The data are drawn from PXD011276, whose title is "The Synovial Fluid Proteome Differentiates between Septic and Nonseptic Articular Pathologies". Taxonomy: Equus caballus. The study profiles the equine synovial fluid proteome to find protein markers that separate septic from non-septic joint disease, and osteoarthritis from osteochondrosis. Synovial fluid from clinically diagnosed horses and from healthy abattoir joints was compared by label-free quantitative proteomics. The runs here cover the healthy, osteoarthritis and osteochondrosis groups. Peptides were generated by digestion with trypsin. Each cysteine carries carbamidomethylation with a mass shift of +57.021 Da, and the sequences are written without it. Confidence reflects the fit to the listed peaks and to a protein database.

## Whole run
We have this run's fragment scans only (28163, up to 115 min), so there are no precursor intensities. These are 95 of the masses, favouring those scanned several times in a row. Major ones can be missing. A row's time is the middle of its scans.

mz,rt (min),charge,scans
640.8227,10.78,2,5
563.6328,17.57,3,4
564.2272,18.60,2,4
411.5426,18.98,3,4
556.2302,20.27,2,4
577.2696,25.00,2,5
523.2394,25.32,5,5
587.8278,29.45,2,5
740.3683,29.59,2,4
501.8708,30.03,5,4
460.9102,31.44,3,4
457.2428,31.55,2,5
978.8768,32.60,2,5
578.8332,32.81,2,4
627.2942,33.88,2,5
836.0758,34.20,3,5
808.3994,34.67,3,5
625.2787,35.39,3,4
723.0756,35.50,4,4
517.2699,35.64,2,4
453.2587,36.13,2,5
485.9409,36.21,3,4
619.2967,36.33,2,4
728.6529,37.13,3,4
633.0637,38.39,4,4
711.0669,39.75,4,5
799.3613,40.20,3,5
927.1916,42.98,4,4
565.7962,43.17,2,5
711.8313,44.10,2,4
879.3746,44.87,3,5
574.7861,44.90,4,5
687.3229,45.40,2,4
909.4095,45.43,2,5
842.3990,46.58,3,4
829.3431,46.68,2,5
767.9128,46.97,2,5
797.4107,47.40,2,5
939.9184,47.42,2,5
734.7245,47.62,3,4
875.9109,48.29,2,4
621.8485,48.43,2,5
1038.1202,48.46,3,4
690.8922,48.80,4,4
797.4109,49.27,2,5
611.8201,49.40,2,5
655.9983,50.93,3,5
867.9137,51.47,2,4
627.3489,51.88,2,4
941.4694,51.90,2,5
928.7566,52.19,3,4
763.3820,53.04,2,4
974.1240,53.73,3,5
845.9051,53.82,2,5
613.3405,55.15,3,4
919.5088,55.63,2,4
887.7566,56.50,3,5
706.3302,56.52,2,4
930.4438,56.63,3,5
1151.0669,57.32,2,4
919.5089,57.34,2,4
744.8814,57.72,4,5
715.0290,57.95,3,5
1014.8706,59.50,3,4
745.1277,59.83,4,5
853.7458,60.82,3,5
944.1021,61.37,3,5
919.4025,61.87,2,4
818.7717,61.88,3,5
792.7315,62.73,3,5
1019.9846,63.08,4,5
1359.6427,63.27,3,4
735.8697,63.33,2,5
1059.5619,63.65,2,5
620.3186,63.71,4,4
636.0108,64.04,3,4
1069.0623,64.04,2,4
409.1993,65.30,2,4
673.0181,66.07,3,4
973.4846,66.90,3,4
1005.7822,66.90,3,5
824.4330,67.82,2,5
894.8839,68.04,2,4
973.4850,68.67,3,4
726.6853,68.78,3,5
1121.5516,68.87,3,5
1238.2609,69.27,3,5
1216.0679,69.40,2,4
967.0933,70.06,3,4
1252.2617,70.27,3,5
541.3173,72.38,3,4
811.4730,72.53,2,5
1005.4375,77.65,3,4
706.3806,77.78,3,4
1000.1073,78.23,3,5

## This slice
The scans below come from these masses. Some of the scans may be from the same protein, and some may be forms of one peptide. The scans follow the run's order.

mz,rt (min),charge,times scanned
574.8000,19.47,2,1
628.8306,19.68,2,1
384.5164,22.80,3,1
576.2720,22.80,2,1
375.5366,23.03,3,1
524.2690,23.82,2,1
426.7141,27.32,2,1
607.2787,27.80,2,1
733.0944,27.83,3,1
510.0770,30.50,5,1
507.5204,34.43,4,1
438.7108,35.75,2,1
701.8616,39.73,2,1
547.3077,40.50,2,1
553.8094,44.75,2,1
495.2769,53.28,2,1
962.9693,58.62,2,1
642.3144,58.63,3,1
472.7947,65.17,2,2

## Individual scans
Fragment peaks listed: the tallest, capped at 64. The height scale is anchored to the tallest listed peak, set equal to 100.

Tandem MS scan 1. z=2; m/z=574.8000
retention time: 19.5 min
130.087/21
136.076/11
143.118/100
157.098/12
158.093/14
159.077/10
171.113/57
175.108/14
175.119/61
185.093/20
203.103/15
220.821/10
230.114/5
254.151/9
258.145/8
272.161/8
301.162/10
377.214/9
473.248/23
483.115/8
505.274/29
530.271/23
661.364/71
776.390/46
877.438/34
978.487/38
Peptide: AVTTDGVQTTR [0.99]
Matched peaks:
a2+: 143.12
internal-GV: 157.10
y1-NH3+: 158.09
b2+: 171.11
internal-TT-CO: 175.11
y1+: 175.12
internal-TT-H2O: 185.09
internal-TT: 203.10
internal-QT: 230.11
b3-H2O+: 254.15
b3+: 272.16
y3+: 377.21
y4+: 505.27
y10-H2O++: 530.27
y6+: 661.36
y7+: 776.39
y8+: 877.44
y9+: 978.49

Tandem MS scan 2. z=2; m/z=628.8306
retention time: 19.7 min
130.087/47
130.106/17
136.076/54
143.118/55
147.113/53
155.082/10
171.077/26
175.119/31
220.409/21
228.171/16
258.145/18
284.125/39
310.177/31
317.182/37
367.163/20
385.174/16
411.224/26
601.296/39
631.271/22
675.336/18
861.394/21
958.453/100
Peptide: AVKPGETYTYK [0.99]
Matched peaks:
y1-NH3+: 130.09
Y immonium: 136.08
a2+: 143.12
y1+: 147.11
internal-PG: 155.08
internal-VK: 228.17
internal-PGE: 284.13
y2+: 310.18
internal-PGET: 385.17
y3+: 411.22
y5+: 675.34
y7+: 861.39
y8+: 958.45

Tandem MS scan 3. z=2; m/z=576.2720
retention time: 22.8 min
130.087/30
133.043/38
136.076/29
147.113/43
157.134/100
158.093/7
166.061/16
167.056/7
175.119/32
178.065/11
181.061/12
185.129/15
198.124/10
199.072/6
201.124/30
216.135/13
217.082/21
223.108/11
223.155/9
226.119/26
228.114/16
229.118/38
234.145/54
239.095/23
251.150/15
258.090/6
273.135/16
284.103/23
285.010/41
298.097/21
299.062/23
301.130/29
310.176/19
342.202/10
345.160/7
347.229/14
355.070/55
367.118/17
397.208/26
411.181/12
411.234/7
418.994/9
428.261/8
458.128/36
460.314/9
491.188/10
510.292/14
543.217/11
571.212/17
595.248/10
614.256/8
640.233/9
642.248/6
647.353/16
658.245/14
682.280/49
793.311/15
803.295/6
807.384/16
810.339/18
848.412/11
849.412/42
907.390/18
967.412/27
Peptide: ALCCHLSYK [0.99]
Matched peaks:
y1-NH3+: 130.09
C(cam) immonium: 133.04
Y immonium: 136.08
y1+: 147.11
a2+: 157.13
b2+: 185.13
y2+: 310.18
b3+: 345.16
y3+: 397.21
internal-CHL: 411.18
internal-CCH: 458.13
y4+: 510.29
internal-LCCH: 571.21
a5+: 614.26
b5+: 642.25
y5+: 647.35
y6+: 807.38
y7+: 967.41

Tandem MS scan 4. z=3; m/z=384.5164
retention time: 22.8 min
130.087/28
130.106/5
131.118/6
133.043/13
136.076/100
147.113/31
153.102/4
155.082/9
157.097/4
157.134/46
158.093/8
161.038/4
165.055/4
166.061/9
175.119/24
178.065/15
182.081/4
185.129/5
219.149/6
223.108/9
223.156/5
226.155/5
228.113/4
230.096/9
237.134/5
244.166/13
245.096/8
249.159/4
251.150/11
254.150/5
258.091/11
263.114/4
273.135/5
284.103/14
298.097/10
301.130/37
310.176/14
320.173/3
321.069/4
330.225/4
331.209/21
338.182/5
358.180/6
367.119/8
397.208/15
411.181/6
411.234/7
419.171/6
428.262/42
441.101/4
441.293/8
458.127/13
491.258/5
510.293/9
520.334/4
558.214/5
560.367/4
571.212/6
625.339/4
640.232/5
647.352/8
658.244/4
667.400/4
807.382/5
The same neutral mass as scan 3, in a different charge state and at about the same time. Recurring here: scan 3's b2+, y1+, y2+, y3+, y4+, y5+ and y6+.
Peptide: ALCCHLSYK [0.99]
Matched peaks:
y1-NH3+: 130.09
C(cam) immonium: 133.04
Y immonium: 136.08
y1+: 147.11
a2+: 157.13
b2+: 185.13
y2+: 310.18
internal-HLS-H2O: 320.17
internal-HLS: 338.18
y3+: 397.21
internal-CHL: 411.18
internal-CCH: 458.13
y4+: 510.29
internal-LCCH: 571.21
y5+: 647.35
y6+: 807.38

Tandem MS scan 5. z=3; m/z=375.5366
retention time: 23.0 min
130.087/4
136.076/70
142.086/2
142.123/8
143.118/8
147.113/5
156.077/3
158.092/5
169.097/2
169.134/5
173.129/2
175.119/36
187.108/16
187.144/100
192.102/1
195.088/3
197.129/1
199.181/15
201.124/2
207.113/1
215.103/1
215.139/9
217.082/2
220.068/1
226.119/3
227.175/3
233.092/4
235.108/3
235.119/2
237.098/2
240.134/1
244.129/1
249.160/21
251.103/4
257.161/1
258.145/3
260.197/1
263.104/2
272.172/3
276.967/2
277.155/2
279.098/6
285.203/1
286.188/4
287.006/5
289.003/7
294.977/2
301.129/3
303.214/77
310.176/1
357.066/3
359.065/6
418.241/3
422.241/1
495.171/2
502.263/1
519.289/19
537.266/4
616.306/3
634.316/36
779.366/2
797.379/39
Peptide: TLIYDDTKR [0.90] or TLIYDTDKR [0.10]
Two adjacent residues could be the other way round.
Matched peaks (top candidate):
Y immonium: 136.08
y1-NH3+: 158.09
y1+: 175.12
a2+: 187.14
b2-H2O+: 197.13
internal-LI-CO: 199.18
b2+: 215.14
internal-DT: 217.08
internal-LI: 227.18
internal-IY-CO: 249.16
internal-YD-CO: 251.10
internal-IY: 277.16
internal-YD: 279.10
y2-H2O+: 285.20
y2-NH3+: 286.19
y2+: 303.21
internal-YDDT: 495.17
y4-NH3+: 502.26
y4+: 519.29
y5-H2O+: 616.31
y5+: 634.32
y6-H2O+: 779.37
y6+: 797.38

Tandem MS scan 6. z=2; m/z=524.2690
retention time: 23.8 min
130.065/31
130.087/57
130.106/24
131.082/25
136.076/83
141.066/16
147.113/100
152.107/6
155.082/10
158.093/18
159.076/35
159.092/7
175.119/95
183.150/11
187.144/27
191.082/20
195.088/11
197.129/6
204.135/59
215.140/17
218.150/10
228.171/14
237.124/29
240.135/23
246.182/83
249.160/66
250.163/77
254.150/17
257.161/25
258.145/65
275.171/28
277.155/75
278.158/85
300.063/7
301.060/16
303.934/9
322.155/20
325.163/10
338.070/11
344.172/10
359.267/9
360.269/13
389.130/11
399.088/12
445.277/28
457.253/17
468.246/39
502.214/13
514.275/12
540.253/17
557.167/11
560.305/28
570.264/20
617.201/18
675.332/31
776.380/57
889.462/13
Peptide: GTLTDDGIQK [0.99]
Matched peaks:
y1-NH3+: 130.09
a2+: 131.08
b2-H2O+: 141.07
y1+: 147.11
b2+: 159.08
b3-H2O+: 254.15
y2-H2O+: 257.16
y2-NH3+: 258.15
y2+: 275.17
internal-TDDG: 389.13
y4+: 445.28
y5+: 560.31
y6+: 675.33
y7+: 776.38
y8+: 889.46

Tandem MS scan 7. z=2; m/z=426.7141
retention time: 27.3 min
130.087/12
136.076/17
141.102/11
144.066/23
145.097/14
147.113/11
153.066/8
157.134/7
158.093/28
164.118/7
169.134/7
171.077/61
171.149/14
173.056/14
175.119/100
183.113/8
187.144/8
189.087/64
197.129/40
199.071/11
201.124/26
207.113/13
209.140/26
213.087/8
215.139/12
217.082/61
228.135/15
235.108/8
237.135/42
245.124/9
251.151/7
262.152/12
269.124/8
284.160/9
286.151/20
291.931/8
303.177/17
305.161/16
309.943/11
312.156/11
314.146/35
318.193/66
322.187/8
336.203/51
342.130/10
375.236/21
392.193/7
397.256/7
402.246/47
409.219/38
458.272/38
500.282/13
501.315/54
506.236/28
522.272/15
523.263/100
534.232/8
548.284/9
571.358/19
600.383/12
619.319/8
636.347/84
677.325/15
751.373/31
Peptide: TDINSFR [0.99]
Matched peaks:
y1-NH3+: 158.09
y1+: 175.12
a2+: 189.09
b2-H2O+: 199.07
b2+: 217.08
y2-NH3+: 305.16
b3-H2O+: 312.16
y2+: 322.19
y3-NH3+: 392.19
y3+: 409.22
y4-NH3+: 506.24
y4+: 523.26
y5-NH3+: 619.32
y5+: 636.35
y6+: 751.37

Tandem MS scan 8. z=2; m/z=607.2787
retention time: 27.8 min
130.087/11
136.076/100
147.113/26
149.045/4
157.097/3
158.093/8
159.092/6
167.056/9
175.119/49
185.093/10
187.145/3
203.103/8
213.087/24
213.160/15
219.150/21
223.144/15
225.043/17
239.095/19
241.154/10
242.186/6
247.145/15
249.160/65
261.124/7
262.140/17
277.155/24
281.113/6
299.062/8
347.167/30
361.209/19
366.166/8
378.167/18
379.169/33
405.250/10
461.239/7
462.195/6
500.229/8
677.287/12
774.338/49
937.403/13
Peptide: LYYPSQDGDR [0.99]
Matched peaks:
Y immonium: 136.08
internal-PS-CO: 157.10
y1-NH3+: 158.09
y1+: 175.12
internal-PS: 185.09
a2+: 249.16
internal-YP: 261.12
b2+: 277.16
y3+: 347.17
y4+: 462.20
y6+: 677.29
y7+: 774.34
y8+: 937.40

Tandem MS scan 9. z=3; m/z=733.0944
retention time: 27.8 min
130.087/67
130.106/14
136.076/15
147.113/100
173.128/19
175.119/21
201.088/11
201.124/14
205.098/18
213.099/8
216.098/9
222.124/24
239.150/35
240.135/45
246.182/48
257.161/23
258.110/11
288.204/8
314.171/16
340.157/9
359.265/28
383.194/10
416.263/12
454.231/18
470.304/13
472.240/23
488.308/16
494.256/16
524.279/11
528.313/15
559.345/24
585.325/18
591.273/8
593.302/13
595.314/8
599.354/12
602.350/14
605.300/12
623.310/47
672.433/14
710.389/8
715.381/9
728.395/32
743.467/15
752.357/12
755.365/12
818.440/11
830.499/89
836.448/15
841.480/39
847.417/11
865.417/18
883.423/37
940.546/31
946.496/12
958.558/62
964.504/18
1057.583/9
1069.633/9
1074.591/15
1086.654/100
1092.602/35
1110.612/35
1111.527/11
Peptide: SQNKLLETVPKDLEIEIVK with an M+1 precursor [0.45] or other [0.55]
Matched peaks:
y1-NH3+: 130.09
y1+: 147.11
b2+: 216.10
y2+: 246.18
y3+: 359.27
y4+: 488.31
b10-H2O+: 1092.60
b10+: 1110.61

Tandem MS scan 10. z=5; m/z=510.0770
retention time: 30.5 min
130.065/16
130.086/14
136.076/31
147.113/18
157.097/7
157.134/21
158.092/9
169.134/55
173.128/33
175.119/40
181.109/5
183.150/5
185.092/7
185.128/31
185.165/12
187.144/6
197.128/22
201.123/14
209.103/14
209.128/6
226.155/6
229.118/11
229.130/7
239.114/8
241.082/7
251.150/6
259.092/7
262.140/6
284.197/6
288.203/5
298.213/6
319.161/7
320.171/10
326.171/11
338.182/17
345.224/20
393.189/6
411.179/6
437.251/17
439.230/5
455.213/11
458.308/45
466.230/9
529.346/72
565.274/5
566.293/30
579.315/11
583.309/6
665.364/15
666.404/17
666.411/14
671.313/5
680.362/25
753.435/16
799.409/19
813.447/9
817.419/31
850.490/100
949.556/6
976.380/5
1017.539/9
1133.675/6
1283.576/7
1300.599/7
Peptide: KPVEEYKECHLALVPSHAIVAR [0.99]
Matched peaks:
Y immonium: 136.08
internal-PS-CO: 157.10
internal-LA-CO: 157.13
y1-NH3+: 158.09
internal-PV-CO: 169.13
y1+: 175.12
internal-HA-CO: 181.11
internal-PS: 185.09
internal-LA: 185.13
internal-PV: 197.13
internal-HA: 209.10
b2-NH3+: 209.13
b2+: 226.16
internal-VE: 229.12
y2-NH3+: 229.13
internal-EE-H2O: 241.08
internal-HL: 251.15
internal-EE: 259.09
internal-ALV: 284.20
internal-LAL: 298.21
internal-PVE: 326.17
y3+: 345.22
internal-PSHA: 393.19
internal-CHL: 411.18
internal-PVEE: 455.21
y4+: 458.31
y5+: 529.35
b14+++: 566.29
b5+: 583.31
y6+: 666.40
y7+: 753.44
b13++: 799.41
y8+: 850.49
y9+: 949.56
y11+: 1133.68
b10-NH3+: 1283.58
b10+: 1300.60
Probable second peptide in the scan: SLHTLFGDK (2+), giving y1+ 147.11, b2+ 201.12, y2+ 262.14, y3+ 319.16, b3+ 338.18, b4+ 439.23, y4+ 466.23, y5+ 579.32, y6+ 680.36, y7+ 817.42

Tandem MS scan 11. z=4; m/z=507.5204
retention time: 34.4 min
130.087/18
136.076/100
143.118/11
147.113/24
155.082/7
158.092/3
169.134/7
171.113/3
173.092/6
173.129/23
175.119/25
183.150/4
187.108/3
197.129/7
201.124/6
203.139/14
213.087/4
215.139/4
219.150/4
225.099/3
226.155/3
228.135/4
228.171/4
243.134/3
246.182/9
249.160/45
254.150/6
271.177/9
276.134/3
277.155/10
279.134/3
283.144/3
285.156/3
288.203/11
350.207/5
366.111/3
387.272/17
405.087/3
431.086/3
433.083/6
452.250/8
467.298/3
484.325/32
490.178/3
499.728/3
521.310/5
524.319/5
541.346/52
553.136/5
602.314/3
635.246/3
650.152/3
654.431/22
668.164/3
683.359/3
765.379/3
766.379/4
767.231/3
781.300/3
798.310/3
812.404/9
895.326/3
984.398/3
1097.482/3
Peptide: YLENSHSKEDGILGPVIR [0.90]
Matched peaks:
Y immonium: 136.08
internal-GI-CO: 143.12
internal-GP: 155.08
y1-NH3+: 158.09
internal-PV-CO: 169.13
internal-GI: 171.11
y1+: 175.12
internal-PV: 197.13
internal-LE-CO: 215.14
internal-SH: 225.10
internal-LE: 243.13
a2+: 249.16
internal-GPV: 254.15
y5++: 271.18
b2+: 277.16
y2+: 288.20
y3+: 387.27
y4-NH3+: 467.30
y4+: 484.33
y5-NH3+: 524.32
y5+: 541.35
y6+: 654.43

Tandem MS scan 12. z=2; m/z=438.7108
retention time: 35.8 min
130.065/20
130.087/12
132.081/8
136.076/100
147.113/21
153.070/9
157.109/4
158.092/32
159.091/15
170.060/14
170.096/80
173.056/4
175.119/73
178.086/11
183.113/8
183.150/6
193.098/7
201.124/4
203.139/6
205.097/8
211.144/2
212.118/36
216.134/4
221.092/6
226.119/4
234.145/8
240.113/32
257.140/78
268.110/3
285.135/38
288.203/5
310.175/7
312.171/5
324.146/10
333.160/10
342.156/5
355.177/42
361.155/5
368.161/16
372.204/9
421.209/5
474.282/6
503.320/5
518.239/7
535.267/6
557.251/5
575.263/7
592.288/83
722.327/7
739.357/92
Peptide: HFSCGLR [0.95]
Matched peaks:
y1-H2O+: 157.11
y1-NH3+: 158.09
y1+: 175.12
a2+: 257.14
b2+: 285.14
y2+: 288.20
y5-NH3+: 575.26
y5+: 592.29
y6-NH3+: 722.33
y6+: 739.36

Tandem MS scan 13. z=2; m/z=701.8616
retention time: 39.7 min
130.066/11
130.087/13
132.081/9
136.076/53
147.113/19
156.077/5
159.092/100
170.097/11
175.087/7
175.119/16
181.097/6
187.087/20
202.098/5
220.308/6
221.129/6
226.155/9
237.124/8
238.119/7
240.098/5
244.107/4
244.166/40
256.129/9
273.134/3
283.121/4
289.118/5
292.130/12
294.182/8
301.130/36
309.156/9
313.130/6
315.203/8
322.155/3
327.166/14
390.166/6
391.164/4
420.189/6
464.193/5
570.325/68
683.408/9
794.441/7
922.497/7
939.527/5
Peptide: GGWYQQIPGTAPK [0.99]
Matched peaks:
y1-NH3+: 130.09
Y immonium: 136.08
y1+: 147.11
W immonium: 159.09
y2-H2O+: 226.16
internal-PGT-H2O: 238.12
internal-GW: 244.11
y2+: 244.17
internal-PGT: 256.13
a3+: 273.13
b3-H2O+: 283.12
internal-YQ: 292.13
b3+: 301.13
y3+: 315.20
internal-PGTA: 327.17
internal-YQQ: 420.19
b4+: 464.19
y6+: 570.33
y7+: 683.41
y8-NH3+: 794.44
y9-NH3+: 922.50
y9+: 939.53

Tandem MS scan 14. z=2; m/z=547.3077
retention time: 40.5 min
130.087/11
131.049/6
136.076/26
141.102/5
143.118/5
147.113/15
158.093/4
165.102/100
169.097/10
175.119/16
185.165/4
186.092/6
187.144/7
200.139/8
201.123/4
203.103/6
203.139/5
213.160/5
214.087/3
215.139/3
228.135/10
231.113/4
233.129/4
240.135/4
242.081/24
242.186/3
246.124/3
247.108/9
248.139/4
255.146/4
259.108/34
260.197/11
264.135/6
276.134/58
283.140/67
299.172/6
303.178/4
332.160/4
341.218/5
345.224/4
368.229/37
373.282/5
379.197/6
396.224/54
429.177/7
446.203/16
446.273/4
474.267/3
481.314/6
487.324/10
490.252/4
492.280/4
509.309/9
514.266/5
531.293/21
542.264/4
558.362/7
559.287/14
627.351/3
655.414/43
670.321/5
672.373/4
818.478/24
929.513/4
Peptide: FQYPANIIK [0.99]
Matched peaks:
y1-NH3+: 130.09
Y immonium: 136.08
y1+: 147.11
y2-H2O+: 242.19
a2+: 248.14
b2-NH3+: 259.11
y2+: 260.20
b2+: 276.13
internal-PAN: 283.14
internal-ANI: 299.17
internal-YPA: 332.16
internal-NII: 341.22
y3+: 373.28
internal-PANI: 396.22
internal-YPAN: 446.20
y4+: 487.32
internal-PANII: 509.31
y5+: 558.36
y6+: 655.41
y7+: 818.48
y8-NH3+: 929.51

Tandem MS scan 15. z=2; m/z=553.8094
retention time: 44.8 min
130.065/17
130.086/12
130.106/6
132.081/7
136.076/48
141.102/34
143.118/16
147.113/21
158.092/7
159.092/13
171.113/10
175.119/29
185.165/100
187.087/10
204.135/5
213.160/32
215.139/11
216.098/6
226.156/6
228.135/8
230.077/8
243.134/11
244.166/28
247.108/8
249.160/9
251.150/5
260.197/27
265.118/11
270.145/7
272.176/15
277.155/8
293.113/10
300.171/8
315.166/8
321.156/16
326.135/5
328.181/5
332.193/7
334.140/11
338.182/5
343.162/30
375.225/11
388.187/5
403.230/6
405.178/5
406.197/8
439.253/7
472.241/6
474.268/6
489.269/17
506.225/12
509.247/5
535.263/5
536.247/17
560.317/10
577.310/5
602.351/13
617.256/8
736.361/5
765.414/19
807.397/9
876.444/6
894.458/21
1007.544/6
Peptide: VLEYLNDLK [0.99]
Matched peaks:
y1-NH3+: 130.09
Y immonium: 136.08
y1+: 147.11
a2+: 185.17
b2+: 213.16
y2+: 260.20
internal-LND: 343.16
y3+: 375.23
internal-LEY-H2O: 388.19
internal-LEY: 406.20
y4-NH3+: 472.24
y4+: 489.27
internal-YLND: 506.23
y5+: 602.35
y6+: 765.41
y7-H2O+: 876.44
y7+: 894.46
y8+: 1007.54

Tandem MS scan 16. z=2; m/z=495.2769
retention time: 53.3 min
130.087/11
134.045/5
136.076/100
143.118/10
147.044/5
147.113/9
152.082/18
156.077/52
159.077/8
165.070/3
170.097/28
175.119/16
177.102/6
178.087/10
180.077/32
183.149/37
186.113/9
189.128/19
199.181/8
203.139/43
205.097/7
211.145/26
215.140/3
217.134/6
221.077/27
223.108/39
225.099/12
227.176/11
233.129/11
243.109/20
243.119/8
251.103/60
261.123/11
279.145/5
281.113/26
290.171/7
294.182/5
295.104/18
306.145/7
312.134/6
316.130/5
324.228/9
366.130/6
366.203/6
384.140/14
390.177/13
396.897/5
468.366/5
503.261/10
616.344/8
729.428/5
Peptide: YPLIIFSH [0.99]
Matched peaks:
Y immonium: 136.08
y1+: 156.08
y2-H2O+: 225.10
a2+: 233.13
y2+: 243.11
b2+: 261.12
internal-PLI: 324.23
y3+: 390.18
y4+: 503.26
y5+: 616.34
y6+: 729.43

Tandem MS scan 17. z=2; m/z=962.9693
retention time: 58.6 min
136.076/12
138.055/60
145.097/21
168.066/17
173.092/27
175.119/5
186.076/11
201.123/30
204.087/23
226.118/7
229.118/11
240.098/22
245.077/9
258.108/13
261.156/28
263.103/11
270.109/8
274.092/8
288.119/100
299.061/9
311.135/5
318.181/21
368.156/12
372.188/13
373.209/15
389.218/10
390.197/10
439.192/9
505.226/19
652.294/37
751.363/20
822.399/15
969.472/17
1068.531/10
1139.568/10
Peptide: TADIEQQAVFAVFDENK [0.99]
Matched peaks:
a2+: 145.10
b2+: 173.09
internal-DI-CO: 201.12
internal-DI: 229.12
internal-EQ-H2O: 240.10
internal-DE: 245.08
internal-EQ: 258.11
y2+: 261.16
internal-FD: 263.10
b3-H2O+: 270.11
b3+: 288.12
internal-AVF: 318.18
y3-H2O+: 372.19
internal-AVFA: 389.22
y3+: 390.20
y4+: 505.23
y5+: 652.29
y6+: 751.36
y7+: 822.40
y8+: 969.47
y9+: 1068.53
y10+: 1139.57

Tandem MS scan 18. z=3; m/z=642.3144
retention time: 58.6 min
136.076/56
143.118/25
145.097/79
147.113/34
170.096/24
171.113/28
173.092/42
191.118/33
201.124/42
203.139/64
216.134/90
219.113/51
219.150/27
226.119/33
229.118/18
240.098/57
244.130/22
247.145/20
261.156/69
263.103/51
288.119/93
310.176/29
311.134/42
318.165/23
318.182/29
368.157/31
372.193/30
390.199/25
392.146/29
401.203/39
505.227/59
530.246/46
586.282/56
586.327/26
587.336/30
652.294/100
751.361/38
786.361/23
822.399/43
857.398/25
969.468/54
Same neutral mass as scan 17, in a different charge state and at about the same time. Shared peaks include scan 17's b3+, y2+, y3+, y4+, y5+, y6+, y7+ and y8+.
Peptide: TADIEQQAVFAVFDENK [0.99]
Matched peaks:
internal-AV-CO: 143.12
a2+: 145.10
y1+: 147.11
internal-AV: 171.11
b2+: 173.09
internal-FA-CO: 191.12
internal-DI-CO: 201.12
internal-FA: 219.11
internal-VF-CO: 219.15
internal-DI: 229.12
y2-NH3+: 244.13
internal-VF: 247.15
y2+: 261.16
internal-FD: 263.10
b3+: 288.12
internal-AVF: 318.18
y3+: 390.20
internal-FDE: 392.15
b4+: 401.20
y4+: 505.23
b5+: 530.25
y5+: 652.29
y6+: 751.36
b7+: 786.36
y7+: 822.40
b8+: 857.40
y8+: 969.47

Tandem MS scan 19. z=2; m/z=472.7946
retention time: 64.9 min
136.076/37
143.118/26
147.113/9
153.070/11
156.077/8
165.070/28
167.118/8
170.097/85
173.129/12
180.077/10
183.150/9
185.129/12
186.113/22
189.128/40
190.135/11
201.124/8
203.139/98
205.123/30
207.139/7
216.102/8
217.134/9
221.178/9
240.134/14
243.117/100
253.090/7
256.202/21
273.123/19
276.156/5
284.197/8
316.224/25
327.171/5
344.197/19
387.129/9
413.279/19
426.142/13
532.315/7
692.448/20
Peptide: none found

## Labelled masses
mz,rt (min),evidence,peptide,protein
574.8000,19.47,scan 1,AVTTDGVQTTR,IGL
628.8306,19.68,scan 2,AVKPGETYTYK,Coagulation factor V (F7DZ01)
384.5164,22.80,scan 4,ALCCHLSYK,VNN1
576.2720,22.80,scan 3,ALCCHLSYK,VNN1
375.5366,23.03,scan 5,TLIYDDTKR,a variant or close relative of IGL
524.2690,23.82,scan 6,GTLTDDGIQK,Coagulation factor V (F7DZ01)
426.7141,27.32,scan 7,TDINSFR,Coagulation factor V (F7DZ01)
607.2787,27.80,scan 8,LYYPSQDGDR,PLA2G7
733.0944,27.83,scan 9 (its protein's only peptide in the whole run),SQNKLLETVPKDLEIEIVK with an M+1 precursor (only a guess),"KIAA1586 (F6X4K7), if the peptide is right (rests on one peptide)"
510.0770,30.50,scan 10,KPVEEYKECHLALVPSHAIVAR,Transferrin (F6PKE1)
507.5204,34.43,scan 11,YLENSHSKEDGILGPVIR,Coagulation factor V (F7DZ01)
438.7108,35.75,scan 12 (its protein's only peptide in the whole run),HFSCGLR,SASH1 (rests on one peptide)
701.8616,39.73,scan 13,GGWYQQIPGTAPK,a variant or close relative of IGL
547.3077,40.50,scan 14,FQYPANIIK,PLA2G7
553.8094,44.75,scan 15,VLEYLNDLK,MINPP1
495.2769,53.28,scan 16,YPLIIFSH,PLA2G7
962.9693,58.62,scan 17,TADIEQQAVFAVFDENK,Coagulation factor V (F7DZ01)
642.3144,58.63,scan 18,TADIEQQAVFAVFDENK,Coagulation factor V (F7DZ01)
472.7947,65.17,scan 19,unknown,-

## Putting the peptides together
- Scans 1, 5 and 13: 3 peptides of Immmunoglobulin lambda light chain variable region (IGL, A0A0A1E470) or of its close relatives.
- Scans 2, 6, 7, 11, 17 and 18: 5 peptides of Coagulation factor V (F5, F7DZ01). These scans cover residues 196-205, 407-424, 473-483, 538-554 and 1601-1607 of its 2266 residues.
- Scans 8, 14 and 16: 3 peptides of 1-alkyl-2-acetylglycerophosphocholine esterase (PLA2G7, A0A9L0S6X4). These scans cover residues 151-160, 212-219 and 391-399 of its 512 residues.